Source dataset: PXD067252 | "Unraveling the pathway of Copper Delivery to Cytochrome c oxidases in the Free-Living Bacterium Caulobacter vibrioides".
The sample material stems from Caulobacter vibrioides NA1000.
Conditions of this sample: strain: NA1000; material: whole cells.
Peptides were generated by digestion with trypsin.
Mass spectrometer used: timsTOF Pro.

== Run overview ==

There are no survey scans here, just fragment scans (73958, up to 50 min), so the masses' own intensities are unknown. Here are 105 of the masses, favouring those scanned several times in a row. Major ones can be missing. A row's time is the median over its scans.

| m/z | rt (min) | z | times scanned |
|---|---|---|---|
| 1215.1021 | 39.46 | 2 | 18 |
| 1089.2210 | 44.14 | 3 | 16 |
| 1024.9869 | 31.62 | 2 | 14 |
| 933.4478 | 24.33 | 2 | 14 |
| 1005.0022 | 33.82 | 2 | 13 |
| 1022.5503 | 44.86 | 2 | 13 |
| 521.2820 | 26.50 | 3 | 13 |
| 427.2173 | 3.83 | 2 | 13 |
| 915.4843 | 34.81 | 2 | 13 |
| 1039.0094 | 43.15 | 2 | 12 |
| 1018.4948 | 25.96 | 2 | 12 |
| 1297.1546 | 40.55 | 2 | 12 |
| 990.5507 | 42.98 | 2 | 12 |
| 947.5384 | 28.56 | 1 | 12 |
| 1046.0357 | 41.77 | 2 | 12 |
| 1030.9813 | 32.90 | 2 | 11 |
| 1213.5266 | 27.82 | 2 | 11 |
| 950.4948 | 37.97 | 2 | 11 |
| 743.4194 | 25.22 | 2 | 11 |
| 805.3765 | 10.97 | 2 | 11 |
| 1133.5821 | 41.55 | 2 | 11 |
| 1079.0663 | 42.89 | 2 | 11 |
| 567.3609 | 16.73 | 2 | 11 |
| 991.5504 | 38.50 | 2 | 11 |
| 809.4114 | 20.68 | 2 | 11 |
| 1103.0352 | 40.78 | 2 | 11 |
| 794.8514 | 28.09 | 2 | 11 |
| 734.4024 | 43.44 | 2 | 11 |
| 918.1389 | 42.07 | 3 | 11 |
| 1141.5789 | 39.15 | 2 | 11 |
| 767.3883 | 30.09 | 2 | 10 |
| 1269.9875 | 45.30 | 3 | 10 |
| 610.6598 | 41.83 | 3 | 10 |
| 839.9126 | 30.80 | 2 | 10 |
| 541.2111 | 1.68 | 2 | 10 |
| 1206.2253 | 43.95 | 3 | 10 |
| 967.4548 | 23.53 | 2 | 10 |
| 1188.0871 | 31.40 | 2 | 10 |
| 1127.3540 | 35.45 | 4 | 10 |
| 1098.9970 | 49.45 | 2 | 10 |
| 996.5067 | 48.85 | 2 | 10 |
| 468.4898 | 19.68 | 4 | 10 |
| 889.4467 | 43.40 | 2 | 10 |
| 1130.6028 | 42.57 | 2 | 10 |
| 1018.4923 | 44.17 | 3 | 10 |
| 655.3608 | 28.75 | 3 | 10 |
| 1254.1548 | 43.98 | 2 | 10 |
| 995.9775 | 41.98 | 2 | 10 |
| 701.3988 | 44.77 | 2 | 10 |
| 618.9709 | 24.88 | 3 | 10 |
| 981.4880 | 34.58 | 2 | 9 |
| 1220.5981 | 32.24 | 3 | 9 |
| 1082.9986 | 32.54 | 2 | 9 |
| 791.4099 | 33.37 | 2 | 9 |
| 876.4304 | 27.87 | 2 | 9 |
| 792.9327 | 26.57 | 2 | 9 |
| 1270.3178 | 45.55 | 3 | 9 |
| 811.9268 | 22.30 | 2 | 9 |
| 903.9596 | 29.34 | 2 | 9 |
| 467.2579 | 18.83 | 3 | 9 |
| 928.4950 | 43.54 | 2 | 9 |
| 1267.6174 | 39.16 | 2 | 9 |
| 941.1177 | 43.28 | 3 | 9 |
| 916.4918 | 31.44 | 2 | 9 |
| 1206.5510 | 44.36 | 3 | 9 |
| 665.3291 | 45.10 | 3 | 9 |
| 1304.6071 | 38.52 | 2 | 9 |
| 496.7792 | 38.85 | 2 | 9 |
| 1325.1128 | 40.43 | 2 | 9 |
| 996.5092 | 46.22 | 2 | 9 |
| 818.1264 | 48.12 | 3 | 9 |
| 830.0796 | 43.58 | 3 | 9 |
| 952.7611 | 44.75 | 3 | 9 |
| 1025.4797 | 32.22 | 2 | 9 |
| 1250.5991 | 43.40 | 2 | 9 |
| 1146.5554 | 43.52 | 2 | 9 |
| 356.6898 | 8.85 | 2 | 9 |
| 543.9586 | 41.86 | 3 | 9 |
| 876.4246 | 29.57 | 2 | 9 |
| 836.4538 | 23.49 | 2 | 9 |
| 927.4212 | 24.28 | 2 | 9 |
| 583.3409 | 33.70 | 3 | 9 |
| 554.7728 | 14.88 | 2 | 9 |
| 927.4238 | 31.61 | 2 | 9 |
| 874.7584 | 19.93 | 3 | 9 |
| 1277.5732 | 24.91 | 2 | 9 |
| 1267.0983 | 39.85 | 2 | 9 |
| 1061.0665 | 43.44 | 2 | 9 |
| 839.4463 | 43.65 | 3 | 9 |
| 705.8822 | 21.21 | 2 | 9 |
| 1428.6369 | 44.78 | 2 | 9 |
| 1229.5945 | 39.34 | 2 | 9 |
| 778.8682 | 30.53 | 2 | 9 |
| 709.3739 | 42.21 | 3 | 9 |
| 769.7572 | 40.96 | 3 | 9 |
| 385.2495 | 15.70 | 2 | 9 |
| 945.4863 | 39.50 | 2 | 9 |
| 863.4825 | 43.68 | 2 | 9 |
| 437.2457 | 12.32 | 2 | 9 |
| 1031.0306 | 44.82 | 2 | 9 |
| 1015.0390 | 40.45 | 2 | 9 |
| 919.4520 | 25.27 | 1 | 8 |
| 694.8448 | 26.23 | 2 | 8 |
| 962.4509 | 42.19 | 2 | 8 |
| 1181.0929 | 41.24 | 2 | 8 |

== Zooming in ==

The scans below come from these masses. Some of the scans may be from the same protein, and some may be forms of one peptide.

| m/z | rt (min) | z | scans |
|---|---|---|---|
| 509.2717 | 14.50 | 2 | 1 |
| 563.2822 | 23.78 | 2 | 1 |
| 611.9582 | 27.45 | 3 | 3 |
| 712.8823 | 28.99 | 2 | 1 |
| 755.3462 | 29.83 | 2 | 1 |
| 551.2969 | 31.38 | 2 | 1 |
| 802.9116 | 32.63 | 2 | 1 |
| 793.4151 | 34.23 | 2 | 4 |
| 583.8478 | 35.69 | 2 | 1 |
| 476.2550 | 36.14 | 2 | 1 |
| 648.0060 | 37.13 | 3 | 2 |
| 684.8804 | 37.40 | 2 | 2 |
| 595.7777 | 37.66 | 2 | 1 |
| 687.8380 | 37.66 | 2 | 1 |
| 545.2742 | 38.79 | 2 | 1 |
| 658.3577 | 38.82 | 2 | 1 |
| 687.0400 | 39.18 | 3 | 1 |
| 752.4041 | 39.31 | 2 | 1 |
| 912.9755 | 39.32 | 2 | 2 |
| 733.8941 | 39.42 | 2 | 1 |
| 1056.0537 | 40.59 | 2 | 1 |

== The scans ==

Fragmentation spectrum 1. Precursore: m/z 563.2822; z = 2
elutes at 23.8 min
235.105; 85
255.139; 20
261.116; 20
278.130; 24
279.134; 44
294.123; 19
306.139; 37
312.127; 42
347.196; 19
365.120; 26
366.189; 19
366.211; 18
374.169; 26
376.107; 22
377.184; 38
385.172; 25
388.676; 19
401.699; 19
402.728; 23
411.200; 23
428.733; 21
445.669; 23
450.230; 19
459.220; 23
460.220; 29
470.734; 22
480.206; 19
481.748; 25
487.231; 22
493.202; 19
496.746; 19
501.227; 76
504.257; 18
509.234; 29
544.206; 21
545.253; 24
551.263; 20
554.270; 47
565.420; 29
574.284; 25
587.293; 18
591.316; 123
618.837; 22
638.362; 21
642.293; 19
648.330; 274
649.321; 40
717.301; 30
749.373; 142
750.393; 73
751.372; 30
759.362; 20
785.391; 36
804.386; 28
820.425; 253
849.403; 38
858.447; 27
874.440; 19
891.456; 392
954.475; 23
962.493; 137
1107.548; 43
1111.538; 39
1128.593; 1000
Suggested sequence: YAAATGPEFAK (99%)
Protein: Dihydrolipoyl dehydrogenase (CCNA_00346, A0A0H3C3C8)
Peaks accounted for:
  591.32 y5
  648.33 y6
  749.37 y7
  820.43 y8
  891.46 y9
  962.49 y10
  481.75 y10++
  235.11 b2
  306.14 b3
  377.18 b4
  574.28 y5-NH3
  366.19 y7-H2O++
  874.44 y9-NH3
  460.22 b5-H2O
  554.27 parent-H2O++
  374.17 int PEF
  385.17 int TGPE

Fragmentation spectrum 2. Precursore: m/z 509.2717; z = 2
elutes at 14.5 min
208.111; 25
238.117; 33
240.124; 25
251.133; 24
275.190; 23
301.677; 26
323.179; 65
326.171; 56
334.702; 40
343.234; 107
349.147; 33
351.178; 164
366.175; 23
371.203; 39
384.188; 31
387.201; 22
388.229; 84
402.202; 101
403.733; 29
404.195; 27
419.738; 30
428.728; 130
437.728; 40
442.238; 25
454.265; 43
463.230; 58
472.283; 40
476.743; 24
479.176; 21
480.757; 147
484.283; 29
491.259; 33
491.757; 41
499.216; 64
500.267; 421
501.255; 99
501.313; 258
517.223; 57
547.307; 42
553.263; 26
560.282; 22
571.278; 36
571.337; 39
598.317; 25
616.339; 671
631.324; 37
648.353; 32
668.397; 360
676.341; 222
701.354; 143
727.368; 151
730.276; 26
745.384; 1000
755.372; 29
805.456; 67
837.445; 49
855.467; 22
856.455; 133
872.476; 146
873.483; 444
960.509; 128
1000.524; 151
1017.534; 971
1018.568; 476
Suggested sequence: GSKEDLNVR (99%)
Protein: Cobalt-zinc-cadmium resistance protein czcD (czcD, A0A0H3C394)
Peaks accounted for:
  388.23 y3
  501.31 y4
  616.34 y5
  745.38 y6
  873.48 y7
  960.51 y8
  480.76 y8++
  402.20 b4
  517.22 b5
  371.20 y3-NH3
  484.28 y4-NH3
  727.37 y6-H2O
  855.47 y7-H2O
  856.46 y7-NH3
  428.73 y7-NH3++
  384.19 b4-H2O
  499.22 b5-H2O
  500.27 parent-H2O++
  1017.53 parent
Probably mixed in: AAAHPVEPVK, charge 2, m/z 509.79; its peaks: y3 343.23, b4 351.18, y6 668.40, b7 676.34, y7 805.46

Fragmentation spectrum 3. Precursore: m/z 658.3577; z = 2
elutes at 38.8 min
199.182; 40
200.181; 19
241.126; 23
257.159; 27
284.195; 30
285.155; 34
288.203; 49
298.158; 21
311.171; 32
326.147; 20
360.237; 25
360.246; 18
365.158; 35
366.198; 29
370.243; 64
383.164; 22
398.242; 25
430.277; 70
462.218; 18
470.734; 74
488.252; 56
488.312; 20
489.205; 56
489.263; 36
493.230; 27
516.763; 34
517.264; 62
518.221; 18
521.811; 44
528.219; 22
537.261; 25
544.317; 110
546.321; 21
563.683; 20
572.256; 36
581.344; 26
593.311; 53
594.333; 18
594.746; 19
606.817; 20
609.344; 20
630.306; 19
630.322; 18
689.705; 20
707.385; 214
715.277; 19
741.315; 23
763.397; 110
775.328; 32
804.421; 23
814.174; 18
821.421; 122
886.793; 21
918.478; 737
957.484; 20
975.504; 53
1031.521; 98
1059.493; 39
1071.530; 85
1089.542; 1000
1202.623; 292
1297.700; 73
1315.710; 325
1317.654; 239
Suggested sequence: IIGGGPGGYNAAIR (99%)
Protein: Dihydrolipoyl dehydrogenase (CCNA_00346, A0A0H3C3C8)
Peaks accounted for:
  288.20 y2
  430.28 y4
  544.32 y5
  707.39 y6
  821.42 y8
  918.48 y9
  975.50 y10
  488.25 y10++
  516.76 y11++
  1089.54 y12
  1202.62 y13
  284.20 b3
  398.24 b5
  609.34 b8
  957.48 b11
  593.31 y13-NH3++
  199.18 a2
  370.24 a5
  581.34 a8
  1315.71 parent
  285.16 int IGGG
  489.21 int PGGYN

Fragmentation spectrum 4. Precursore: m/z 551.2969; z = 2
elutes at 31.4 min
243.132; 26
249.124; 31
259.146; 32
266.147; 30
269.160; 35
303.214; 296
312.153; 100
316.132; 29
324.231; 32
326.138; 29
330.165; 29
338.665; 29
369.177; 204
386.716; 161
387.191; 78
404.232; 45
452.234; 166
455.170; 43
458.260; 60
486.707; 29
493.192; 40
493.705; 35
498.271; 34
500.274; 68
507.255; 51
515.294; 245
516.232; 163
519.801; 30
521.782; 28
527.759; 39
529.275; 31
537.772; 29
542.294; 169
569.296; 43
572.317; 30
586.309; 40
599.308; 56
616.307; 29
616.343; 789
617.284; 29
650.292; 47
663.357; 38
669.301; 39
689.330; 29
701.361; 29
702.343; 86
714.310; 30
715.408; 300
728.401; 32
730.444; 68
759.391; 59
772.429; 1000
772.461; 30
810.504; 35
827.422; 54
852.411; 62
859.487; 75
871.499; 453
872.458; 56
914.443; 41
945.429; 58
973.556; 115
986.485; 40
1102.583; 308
Suggested sequence: ETVGVTPDKR (99%)
Protein: Dihydrolipoyl dehydrogenase (CCNA_00346, A0A0H3C3C8)
Peaks accounted for:
  303.21 y2
  515.29 y4
  616.34 y5
  715.41 y6
  772.43 y7
  386.72 y7++
  871.50 y8
  330.17 b3
  387.19 b4
  498.27 y4-NH3
  599.31 y5-NH3
  312.15 b3-H2O
  369.18 b4-H2O
  569.30 b6-H2O
  542.29 parent-H2O++

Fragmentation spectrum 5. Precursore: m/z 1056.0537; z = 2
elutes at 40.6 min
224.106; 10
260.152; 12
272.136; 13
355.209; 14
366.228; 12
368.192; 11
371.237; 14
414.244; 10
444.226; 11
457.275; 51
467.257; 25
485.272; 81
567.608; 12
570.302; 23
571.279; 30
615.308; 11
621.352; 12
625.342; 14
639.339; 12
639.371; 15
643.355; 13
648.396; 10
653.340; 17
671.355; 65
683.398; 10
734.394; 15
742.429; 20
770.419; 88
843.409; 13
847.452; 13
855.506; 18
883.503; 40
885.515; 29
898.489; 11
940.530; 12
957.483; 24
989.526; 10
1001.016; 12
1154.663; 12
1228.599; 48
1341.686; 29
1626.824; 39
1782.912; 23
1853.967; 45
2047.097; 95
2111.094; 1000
Suggested sequence: TGVAGVWVIGDVTSGPM[Oxidation]LAHK (90%)
Protein: Dihydrolipoyl dehydrogenase (CCNA_00346, A0A0H3C3C8)
Peaks accounted for:
  355.21 y3
  957.48 y9
  1228.60 y12
  1341.69 y13
  1626.82 y15
  1782.91 y17
  1853.97 y18
  485.27 b6
  671.36 b7
  770.42 b8
  883.50 b9
  940.53 b10
  368.19 b5-H2O
  467.26 b6-H2O
  653.34 b7-H2O
  457.28 a6
  643.36 a7
  742.43 a8
  855.51 a9
  2111.09 parent

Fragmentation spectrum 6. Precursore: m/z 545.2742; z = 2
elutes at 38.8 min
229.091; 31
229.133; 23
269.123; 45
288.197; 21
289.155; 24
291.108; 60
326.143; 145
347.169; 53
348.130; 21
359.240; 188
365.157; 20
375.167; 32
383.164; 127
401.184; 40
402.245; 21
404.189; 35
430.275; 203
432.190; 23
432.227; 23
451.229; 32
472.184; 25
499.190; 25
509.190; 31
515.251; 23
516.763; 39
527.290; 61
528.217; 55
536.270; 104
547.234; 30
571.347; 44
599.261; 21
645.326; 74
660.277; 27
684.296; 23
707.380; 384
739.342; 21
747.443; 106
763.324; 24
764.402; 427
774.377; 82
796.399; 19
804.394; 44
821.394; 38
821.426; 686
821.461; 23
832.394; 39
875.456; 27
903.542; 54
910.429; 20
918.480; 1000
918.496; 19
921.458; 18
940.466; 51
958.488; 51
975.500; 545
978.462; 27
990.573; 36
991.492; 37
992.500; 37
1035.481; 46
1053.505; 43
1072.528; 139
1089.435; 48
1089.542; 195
Relative to scan 3, this peptide measures about 226.17 Da lighter. Shared peaks include scan 3's y4, y6, y8, y9, y10 and y11++.
Suggested sequence: GGGPGGYNAAIR (99%)
Protein: Dihydrolipoyl dehydrogenase (CCNA_00346, A0A0H3C3C8)
Peaks accounted for:
  359.24 y3
  430.28 y4
  707.38 y6
  764.40 y7
  821.43 y8
  918.48 y9
  975.50 y10
  516.76 y11++
  269.12 b4
  326.14 b5
  383.16 b6
  660.28 b8
  527.29 y5-NH3
  804.39 y8-NH3
  451.23 y9-NH3++
  958.49 y10-NH3
  365.16 b6-H2O
  528.22 b7-H2O
  536.27 parent-H2O++
  1089.54 parent
  375.17 int PGGY

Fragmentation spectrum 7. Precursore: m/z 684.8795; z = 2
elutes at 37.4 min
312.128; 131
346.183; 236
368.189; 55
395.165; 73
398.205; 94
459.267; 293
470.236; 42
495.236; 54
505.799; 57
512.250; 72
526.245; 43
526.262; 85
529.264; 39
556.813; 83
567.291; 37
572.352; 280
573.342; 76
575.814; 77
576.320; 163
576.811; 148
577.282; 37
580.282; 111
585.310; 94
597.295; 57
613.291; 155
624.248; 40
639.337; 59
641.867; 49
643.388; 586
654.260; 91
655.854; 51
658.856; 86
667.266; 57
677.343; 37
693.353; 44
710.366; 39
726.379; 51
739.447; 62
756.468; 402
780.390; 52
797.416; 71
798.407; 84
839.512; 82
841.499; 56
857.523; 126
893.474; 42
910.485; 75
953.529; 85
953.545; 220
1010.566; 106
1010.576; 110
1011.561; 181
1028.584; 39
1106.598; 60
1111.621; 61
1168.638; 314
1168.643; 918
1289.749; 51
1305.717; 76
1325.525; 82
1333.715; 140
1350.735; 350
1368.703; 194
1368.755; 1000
Suggested sequence: none found

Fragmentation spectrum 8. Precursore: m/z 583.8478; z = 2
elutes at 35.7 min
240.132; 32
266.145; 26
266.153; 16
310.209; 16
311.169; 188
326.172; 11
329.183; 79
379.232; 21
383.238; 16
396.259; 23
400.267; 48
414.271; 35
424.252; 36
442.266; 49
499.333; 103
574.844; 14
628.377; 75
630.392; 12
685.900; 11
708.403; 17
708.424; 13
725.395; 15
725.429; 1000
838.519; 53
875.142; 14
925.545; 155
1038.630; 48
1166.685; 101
Suggested sequence: GALSLPEVPKR (99%)
Protein: Dihydrolipoyl dehydrogenase (CCNA_00346, A0A0H3C3C8)
Peaks accounted for:
  400.27 y3
  499.33 y4
  628.38 y5
  725.43 y6
  838.52 y7
  925.55 y8
  1038.63 y9
  329.18 b4
  442.27 b5
  383.24 y3-NH3
  708.40 y6-NH3
  311.17 b4-H2O
  424.25 b5-H2O
  414.27 a5
  574.84 parent-H2O++
  1166.69 parent
  326.17 int PEV

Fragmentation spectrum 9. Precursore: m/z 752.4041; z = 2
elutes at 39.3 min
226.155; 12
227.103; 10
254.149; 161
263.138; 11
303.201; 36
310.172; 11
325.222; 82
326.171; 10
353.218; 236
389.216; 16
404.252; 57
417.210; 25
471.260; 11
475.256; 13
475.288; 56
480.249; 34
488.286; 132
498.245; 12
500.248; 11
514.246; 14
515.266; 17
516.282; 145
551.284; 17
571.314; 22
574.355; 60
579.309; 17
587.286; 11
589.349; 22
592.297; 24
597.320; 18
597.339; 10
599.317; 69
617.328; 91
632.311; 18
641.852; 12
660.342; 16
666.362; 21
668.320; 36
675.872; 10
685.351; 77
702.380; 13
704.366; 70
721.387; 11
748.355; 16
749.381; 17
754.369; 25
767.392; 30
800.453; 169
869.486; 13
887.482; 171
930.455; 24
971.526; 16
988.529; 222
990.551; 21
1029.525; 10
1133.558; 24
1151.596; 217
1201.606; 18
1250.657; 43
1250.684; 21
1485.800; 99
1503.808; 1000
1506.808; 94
Suggested sequence: PGVVYTSPEVATVGK (99%)
Protein: Dihydrolipoyl dehydrogenase (CCNA_00346, A0A0H3C3C8)
Peaks accounted for:
  303.20 y3
  404.25 y4
  475.29 y5
  574.36 y6
  800.45 y8
  887.48 y9
  988.53 y10
  1151.60 y11
  1250.66 y12
  254.15 b3
  353.22 b4
  516.28 b5
  617.33 b6
  704.37 b7
  930.46 b9
  1029.53 b10
  1201.61 b12
  666.36 y13-H2O++
  599.32 b6-H2O
  226.16 a3
  325.22 a4
  488.29 a5
  1503.81 parent
  227.10 int PE
  263.14 int VY
  326.17 int PEV
  597.32 int PEVATV

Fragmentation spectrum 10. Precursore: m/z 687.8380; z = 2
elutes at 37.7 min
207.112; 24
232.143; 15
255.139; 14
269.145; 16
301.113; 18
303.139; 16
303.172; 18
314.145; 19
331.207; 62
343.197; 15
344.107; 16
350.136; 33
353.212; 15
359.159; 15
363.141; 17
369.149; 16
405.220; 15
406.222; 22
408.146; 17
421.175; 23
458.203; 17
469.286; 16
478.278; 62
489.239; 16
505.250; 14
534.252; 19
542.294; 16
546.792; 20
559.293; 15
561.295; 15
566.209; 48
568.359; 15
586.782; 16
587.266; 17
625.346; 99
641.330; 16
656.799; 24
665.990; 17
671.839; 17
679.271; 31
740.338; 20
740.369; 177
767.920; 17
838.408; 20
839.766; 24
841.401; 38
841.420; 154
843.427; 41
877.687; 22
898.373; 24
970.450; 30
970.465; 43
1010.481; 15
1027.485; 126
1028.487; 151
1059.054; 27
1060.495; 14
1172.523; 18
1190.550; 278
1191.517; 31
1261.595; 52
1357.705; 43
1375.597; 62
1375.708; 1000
Suggested sequence: IAYGETDFFVGR (99%)
Protein: Magnesium and cobalt transport protein CorA (CCNA_03285, A0A0H3CBZ0)
Peaks accounted for:
  232.14 y2
  331.21 y3
  478.28 y4
  625.35 y5
  740.37 y6
  841.42 y7
  970.47 y8
  1027.49 y9
  1190.55 y10
  1261.60 y11
  405.22 b4
  534.25 b5
  505.25 y9-H2O++
  1172.52 y10-H2O
  586.78 y10-H2O++
  587.27 y10-NH3++
  350.14 int YGE
  421.18 int AYGE
  1028.49 y9 iso1

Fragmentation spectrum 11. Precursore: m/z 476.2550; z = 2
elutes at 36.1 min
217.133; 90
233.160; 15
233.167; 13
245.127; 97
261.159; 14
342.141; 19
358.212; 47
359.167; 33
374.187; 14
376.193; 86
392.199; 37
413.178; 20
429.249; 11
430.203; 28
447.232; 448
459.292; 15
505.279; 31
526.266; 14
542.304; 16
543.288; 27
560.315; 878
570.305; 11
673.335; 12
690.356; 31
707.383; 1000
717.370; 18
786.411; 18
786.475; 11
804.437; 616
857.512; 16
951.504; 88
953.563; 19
Suggested sequence: FPFLANSR (99%)
Protein: Dihydrolipoyl dehydrogenase (CCNA_00346, A0A0H3C3C8)
Peaks accounted for:
  376.19 y3
  447.23 y4
  560.32 y5
  707.38 y6
  804.44 y7
  245.13 b2
  392.20 b3
  505.28 b4
  690.36 b6
  359.17 y3-NH3
  430.20 y4-NH3
  542.30 y5-H2O
  543.29 y5-NH3
  374.19 b3-H2O
  673.34 b6-NH3
  217.13 a2
  951.50 parent
  233.17 int FL-CO
  261.16 int FL
  358.21 int PFL
  429.25 int PFLA

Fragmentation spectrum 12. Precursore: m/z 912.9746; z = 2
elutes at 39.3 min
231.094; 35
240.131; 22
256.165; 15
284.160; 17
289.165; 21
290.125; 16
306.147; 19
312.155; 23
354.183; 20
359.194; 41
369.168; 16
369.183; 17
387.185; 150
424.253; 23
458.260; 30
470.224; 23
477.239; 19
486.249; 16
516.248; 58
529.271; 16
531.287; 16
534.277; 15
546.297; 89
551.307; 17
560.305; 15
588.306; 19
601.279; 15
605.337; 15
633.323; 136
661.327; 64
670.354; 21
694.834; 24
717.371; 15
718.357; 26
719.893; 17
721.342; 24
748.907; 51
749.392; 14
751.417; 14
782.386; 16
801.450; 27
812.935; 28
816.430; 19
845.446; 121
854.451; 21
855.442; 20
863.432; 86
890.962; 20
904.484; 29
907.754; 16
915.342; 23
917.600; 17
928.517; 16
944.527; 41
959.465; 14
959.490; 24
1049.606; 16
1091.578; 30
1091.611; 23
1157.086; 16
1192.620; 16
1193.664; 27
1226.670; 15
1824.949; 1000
Suggested sequence: VTEGVFTFVAIDENRK (99%)
Protein: Acyl-CoA hydrolase (CCNA_00190, A0A0H3C666)
Peaks accounted for:
  546.30 y4
  661.33 y5
  845.45 y7
  944.53 y8
  1091.58 y9
  1192.62 y10
  670.35 y11++
  719.89 y12++
  812.94 y14++
  863.43 y15++
  387.19 b4
  486.25 b5
  633.32 b6
  529.27 y4-NH3
  588.31 y10-NH3++
  854.45 y15-H2O++
  312.16 b3-H2O
  369.18 b4-H2O
  359.19 a4
  458.26 a5
  1824.95 parent

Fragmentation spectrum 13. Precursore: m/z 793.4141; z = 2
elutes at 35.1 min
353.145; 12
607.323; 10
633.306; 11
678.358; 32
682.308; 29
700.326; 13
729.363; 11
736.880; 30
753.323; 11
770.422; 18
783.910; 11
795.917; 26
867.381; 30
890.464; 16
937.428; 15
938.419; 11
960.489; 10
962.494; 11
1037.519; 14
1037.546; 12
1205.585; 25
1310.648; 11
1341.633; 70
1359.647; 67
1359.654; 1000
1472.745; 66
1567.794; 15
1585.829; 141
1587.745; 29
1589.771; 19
Suggested sequence: ILPGTDT[Dehydrated]EVANAFQK (15%) or ILPGT[Dehydrated]DTEVANAFQK (15%) or ILPGTD[Dehydrated]TEVANAFQK (5%) or ILPGTDTE[Dehydrated]VANAFQK (5%)
Positional isomers that this scan does not fully resolve.
Protein: Dihydrolipoyl dehydrogenase (CCNA_00346, A0A0H3C3C8), if the peptide is right
Peaks accounted for under the best match:
  607.32 y5
  678.36 y6
  1205.59 y11
  1359.65 y13
  1472.75 y14
  736.88 y14++
  1341.63 y13-H2O
  890.46 b9-H2O
  1585.83 parent

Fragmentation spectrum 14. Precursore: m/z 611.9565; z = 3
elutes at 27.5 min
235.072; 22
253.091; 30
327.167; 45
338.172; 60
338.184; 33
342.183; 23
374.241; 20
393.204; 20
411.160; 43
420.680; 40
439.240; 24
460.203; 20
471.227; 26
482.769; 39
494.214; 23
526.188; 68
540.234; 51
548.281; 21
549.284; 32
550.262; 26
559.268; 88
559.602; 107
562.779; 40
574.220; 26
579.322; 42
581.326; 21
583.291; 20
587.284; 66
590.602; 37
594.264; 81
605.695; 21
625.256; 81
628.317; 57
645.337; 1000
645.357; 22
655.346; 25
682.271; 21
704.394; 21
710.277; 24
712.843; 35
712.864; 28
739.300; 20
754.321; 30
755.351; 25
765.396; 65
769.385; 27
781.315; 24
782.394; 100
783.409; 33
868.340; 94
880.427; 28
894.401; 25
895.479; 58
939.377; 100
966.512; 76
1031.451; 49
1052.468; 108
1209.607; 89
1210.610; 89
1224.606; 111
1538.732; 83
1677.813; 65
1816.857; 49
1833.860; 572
Suggested sequence: ASHDDVGGEALHPMLER (99%)
Protein: MarR-family transcriptional regulator (CCNA_03210, A0A0H3CE90)
Peaks accounted for:
  548.28 y4
  645.34 y5
  782.39 y6
  895.48 y7
  966.51 y8
  1209.61 y11
  1538.73 y14
  559.27 y15+++
  411.16 b4
  526.19 b5
  625.26 b6
  682.27 b7
  739.30 b8
  868.34 b9
  939.38 b10
  1052.47 b11
  628.32 y5-NH3
  439.24 y7-H2O++
  1833.86 parent
  253.09 int HD
  342.18 int PML
  471.23 int PMLE
  559.60 y15+++ iso1
  1210.61 y11 iso1

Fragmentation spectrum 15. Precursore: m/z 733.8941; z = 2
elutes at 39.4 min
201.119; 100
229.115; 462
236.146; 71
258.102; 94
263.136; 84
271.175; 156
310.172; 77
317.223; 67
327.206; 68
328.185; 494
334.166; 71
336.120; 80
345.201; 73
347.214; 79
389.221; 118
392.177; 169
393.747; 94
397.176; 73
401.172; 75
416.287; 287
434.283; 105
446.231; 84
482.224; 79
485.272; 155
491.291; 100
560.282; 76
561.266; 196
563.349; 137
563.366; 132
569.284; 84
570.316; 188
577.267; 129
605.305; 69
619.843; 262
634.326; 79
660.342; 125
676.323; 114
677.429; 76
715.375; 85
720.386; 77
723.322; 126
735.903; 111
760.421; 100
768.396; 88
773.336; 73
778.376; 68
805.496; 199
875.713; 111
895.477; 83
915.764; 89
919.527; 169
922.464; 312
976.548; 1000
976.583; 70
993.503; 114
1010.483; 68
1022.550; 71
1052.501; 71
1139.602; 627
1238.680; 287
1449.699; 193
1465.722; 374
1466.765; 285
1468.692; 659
Suggested sequence: IDVYGDQLFVVAK (80%) or VEVYGDQLFVVAK (5%)
More than one sequence is compatible with the scan.
Peaks accounted for under the best match:
  317.22 y3
  416.29 y4
  563.35 y5
  919.53 y8
  976.55 y9
  1139.60 y10
  570.32 y10++
  1238.68 y11
  619.84 y11++
  229.12 b2
  328.19 b3
  310.17 b3-H2O
  773.34 b7-H2O
  336.12 int YGD
  389.22 int QLF

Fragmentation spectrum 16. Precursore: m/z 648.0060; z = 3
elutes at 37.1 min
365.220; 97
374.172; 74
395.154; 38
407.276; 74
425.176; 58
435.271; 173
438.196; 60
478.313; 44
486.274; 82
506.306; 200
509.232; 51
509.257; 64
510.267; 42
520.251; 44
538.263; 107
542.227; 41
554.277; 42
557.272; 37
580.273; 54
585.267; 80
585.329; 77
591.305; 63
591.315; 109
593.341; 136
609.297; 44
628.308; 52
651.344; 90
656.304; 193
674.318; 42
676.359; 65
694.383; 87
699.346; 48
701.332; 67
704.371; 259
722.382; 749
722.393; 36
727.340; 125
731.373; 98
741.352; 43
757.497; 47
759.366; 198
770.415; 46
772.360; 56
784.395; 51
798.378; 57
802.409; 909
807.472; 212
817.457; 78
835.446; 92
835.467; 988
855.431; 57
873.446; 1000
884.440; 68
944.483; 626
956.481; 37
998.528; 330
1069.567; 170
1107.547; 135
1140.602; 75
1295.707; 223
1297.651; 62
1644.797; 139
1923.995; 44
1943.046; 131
Suggested sequence: ALLHASELYAAAT[Dehydrated]GPEFAK (85%)
Protein: Dihydrolipoyl dehydrogenase (CCNA_00346, A0A0H3C3C8)
Peaks accounted for:
  365.22 y3
  591.32 y5
  731.37 y7
  802.41 y8
  873.45 y9
  944.48 y10
  1107.55 y11
  554.28 y11++
  1644.80 y16
  435.27 b4
  506.31 b5
  593.34 b6
  722.38 b7
  835.47 b8
  998.53 b9
  1069.57 b10
  1140.60 b11
  676.36 b14++
  784.40 y8-H2O
  855.43 y9-H2O
  704.37 b7-H2O
  817.46 b8-H2O
  407.28 a4
  478.31 a5
  694.38 a7
  807.47 a8
  374.17 int PEF
  425.18 int HASE

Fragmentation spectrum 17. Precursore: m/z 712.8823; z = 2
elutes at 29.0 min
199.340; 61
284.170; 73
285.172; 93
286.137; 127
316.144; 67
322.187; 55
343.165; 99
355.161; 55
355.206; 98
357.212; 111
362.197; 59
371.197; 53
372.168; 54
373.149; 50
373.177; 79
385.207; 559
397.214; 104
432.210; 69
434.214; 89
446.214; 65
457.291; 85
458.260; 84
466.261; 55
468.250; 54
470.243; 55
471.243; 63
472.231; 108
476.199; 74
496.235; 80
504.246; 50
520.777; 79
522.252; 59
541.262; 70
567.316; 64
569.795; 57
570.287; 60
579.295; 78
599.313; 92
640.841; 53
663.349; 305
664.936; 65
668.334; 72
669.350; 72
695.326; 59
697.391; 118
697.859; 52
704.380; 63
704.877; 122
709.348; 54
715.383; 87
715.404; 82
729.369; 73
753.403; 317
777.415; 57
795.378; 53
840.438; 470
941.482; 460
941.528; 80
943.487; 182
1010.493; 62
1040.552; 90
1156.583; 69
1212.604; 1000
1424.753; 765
Suggested sequence: VIGDVTSGPMLAHK (99%)
Protein: Dihydrolipoyl dehydrogenase (CCNA_00346, A0A0H3C3C8)
Peaks accounted for:
  284.17 y2
  355.21 y3
  753.40 y7
  840.44 y8
  941.48 y9
  471.24 y9++
  1040.55 y10
  520.78 y10++
  1212.60 y12
  663.35 y13++
  385.21 b4
  729.37 b8
  466.26 b5-H2O
  567.32 b6-H2O
  357.21 a4
  704.38 parent-NH3++
  1424.75 parent
  286.14 int IGD
  322.19 int LAH
  373.15 int SGPM

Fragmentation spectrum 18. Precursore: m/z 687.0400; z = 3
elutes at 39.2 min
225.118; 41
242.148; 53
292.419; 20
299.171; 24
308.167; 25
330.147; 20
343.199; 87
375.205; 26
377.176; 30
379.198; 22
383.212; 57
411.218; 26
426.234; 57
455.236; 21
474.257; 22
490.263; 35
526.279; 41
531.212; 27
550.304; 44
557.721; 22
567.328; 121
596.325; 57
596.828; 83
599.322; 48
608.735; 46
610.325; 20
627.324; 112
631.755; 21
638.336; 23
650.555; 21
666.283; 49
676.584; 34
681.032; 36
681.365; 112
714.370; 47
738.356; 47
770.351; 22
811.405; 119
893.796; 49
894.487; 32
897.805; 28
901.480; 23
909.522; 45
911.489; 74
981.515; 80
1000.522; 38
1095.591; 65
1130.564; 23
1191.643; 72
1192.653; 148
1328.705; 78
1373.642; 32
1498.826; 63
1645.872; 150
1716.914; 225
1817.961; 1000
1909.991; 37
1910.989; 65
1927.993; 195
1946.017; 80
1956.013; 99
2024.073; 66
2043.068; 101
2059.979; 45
Suggested sequence: LQTAFGLHPLAVEDALHAR (99%)
Protein: Magnesium and cobalt transport protein CorA (CCNA_03285, A0A0H3CBZ0)
Peaks accounted for:
  383.21 y3
  567.33 y5
  811.41 y7
  981.52 y9
  1191.64 y11
  596.33 y11++
  1328.71 y12
  1498.83 y14
  1645.87 y15
  1716.91 y16
  1817.96 y17
  1946.02 y18
  242.15 b2
  343.20 b3
  550.30 y5-NH3
  1927.99 y18-H2O
  714.37 b7-NH3
  474.26 b9-H2O++
  681.03 parent-H2O+++
  681.37 parent-NH3+++
  455.24 int FGLH
  596.83 y11++ iso1

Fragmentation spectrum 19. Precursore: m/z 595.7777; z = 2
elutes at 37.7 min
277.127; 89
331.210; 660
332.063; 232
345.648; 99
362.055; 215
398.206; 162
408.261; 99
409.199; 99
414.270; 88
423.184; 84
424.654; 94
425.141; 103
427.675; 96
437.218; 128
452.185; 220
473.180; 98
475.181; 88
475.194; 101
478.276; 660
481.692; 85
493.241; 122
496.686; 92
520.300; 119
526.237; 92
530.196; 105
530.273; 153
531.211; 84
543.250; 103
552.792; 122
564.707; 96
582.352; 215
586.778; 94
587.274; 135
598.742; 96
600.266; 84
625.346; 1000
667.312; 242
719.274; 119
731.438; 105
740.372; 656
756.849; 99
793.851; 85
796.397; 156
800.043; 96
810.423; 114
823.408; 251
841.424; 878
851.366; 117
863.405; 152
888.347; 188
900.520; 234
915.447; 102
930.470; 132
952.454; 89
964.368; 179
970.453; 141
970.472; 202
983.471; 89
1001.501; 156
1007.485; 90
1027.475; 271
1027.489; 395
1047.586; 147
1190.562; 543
Compared with scan 10, the neutral mass is about 184.12 Da lighter. The peaks in common include that scan's y3, y4, y5, y6, y7, y8 and y9.
Suggested sequence: YGETDFFVGR (99%)
Protein: Magnesium and cobalt transport protein CorA (CCNA_03285, A0A0H3CBZ0)
Peaks accounted for:
  331.21 y3
  478.28 y4
  625.35 y5
  740.37 y6
  841.42 y7
  970.47 y8
  1027.49 y9
  823.41 y7-H2O
  952.45 y8-H2O
  586.78 parent-H2O++
  587.27 parent-NH3++

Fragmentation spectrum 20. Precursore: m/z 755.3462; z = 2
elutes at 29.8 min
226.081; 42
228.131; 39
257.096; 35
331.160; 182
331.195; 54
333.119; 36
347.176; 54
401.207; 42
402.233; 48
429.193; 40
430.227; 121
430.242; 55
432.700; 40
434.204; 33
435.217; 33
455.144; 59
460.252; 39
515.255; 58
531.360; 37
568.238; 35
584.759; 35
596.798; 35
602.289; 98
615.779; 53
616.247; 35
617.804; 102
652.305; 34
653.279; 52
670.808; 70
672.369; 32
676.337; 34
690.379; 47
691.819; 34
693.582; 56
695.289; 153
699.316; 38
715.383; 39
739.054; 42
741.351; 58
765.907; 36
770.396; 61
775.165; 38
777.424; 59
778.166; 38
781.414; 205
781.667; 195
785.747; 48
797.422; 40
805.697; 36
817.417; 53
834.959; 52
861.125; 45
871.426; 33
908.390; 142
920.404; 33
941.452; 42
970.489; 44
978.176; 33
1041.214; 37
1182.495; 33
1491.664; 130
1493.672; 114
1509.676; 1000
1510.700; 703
Suggested sequence: LGGTC[Carbamidomethyl]LNVGC[Carbamidomethyl]M[Oxidation]PSK (90%)
Protein: Dihydrolipoyl dehydrogenase (CCNA_00346, A0A0H3C3C8)
Peaks accounted for:
  331.20 y3
  695.29 y6
  908.39 y8
  228.13 b3
  602.29 b6
  699.32 b7-NH3
  1509.68 parent

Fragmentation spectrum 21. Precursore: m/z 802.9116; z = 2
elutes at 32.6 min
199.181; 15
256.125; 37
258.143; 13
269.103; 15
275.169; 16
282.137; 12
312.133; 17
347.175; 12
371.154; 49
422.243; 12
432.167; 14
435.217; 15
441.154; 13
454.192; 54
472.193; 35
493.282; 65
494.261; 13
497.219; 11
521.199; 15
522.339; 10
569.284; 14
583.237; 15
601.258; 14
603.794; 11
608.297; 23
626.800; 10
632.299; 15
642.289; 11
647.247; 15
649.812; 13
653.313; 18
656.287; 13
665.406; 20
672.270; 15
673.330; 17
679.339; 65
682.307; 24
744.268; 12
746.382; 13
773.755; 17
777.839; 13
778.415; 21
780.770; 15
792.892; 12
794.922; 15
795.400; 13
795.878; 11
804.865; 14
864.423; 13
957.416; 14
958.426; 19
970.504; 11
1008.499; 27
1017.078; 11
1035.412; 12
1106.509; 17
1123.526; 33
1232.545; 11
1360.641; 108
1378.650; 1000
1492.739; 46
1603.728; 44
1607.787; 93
Suggested sequence: ILPGTDTEVAN[Deamidated]AFQK (95%)
Protein: Dihydrolipoyl dehydrogenase (CCNA_00346, A0A0H3C3C8)
Peaks accounted for:
  275.17 y2
  422.24 y3
  493.28 y4
  608.30 y5
  679.34 y6
  778.42 y7
  1008.50 y9
  1123.53 y10
  1378.65 y13
  746.38 y14++
  258.14 y2-NH3
  1106.51 y10-NH3
  603.79 y11-H2O++
  632.30 y12-H2O++
  1360.64 y13-H2O
  199.18 a2
  371.15 int PGTD

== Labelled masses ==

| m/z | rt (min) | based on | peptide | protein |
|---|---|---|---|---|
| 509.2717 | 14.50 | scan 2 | GSKEDLNVR | czcD |
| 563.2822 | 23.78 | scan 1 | YAAATGPEFAK | Dihydrolipoyl dehydrogenase (A0A0H3C3C8) |
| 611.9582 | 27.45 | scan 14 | ASHDDVGGEALHPMLER | MarR-family transcriptional regulator (A0A0H3CE90) |
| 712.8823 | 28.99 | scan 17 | VIGDVTSGPMLAHK | Dihydrolipoyl dehydrogenase (A0A0H3C3C8) |
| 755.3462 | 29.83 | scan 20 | LGGTC[Carbamidomethyl]LNVGC[Carbamidomethyl]M[Oxidation]PSK | Dihydrolipoyl dehydrogenase (A0A0H3C3C8) |
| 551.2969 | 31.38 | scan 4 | ETVGVTPDKR | Dihydrolipoyl dehydrogenase (A0A0H3C3C8) |
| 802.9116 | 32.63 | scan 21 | ILPGTDTEVAN[Deamidated]AFQK | Dihydrolipoyl dehydrogenase (A0A0H3C3C8) |
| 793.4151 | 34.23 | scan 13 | ILPGTDT[Dehydrated]EVANAFQK (only a guess) | Dihydrolipoyl dehydrogenase (A0A0H3C3C8), if the peptide is right |
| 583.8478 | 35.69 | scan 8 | GALSLPEVPKR | Dihydrolipoyl dehydrogenase (A0A0H3C3C8) |
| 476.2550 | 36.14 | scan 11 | FPFLANSR | Dihydrolipoyl dehydrogenase (A0A0H3C3C8) |
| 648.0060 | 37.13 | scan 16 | ALLHASELYAAAT[Dehydrated]GPEFAK | Dihydrolipoyl dehydrogenase (A0A0H3C3C8) |
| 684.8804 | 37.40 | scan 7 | unlabelled | - |
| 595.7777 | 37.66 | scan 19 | YGETDFFVGR | Magnesium and cobalt transport protein CorA (A0A0H3CBZ0) |
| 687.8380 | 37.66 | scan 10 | IAYGETDFFVGR | Magnesium and cobalt transport protein CorA (A0A0H3CBZ0) |
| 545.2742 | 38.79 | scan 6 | GGGPGGYNAAIR | Dihydrolipoyl dehydrogenase (A0A0H3C3C8) |
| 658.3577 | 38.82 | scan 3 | IIGGGPGGYNAAIR | Dihydrolipoyl dehydrogenase (A0A0H3C3C8) |
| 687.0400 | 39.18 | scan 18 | LQTAFGLHPLAVEDALHAR | Magnesium and cobalt transport protein CorA (A0A0H3CBZ0) |
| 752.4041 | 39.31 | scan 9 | PGVVYTSPEVATVGK | Dihydrolipoyl dehydrogenase (A0A0H3C3C8) |
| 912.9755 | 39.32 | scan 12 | VTEGVFTFVAIDENRK | Acyl-CoA hydrolase (A0A0H3C666) |
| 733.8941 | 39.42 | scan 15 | IDVYGDQLFVVAK (uncertain) | - |
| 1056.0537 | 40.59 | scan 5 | TGVAGVWVIGDVTSGPM[Oxidation]LAHK | Dihydrolipoyl dehydrogenase (A0A0H3C3C8) |

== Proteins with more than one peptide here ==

- Scans 1, 3, 4, 5, 6, 8, 9, 11, 16, 17, 20 and 21: 12 peptides of Dihydrolipoyl dehydrogenase (CCNA_00346, A0A0H3C3C8). These scans cover residues 8-21, 38-70, 166-176, 209-223, 284-293, 303-323, 348-362 and 379-386 of its 466 residues. Scan 13 may belong here too.
- Scans 10, 18 and 19: 3 peptides of Magnesium and cobalt transport protein CorA (CCNA_03285, A0A0H3CBZ0). These scans cover residues 49-67 and 93-104 of its 322 residues.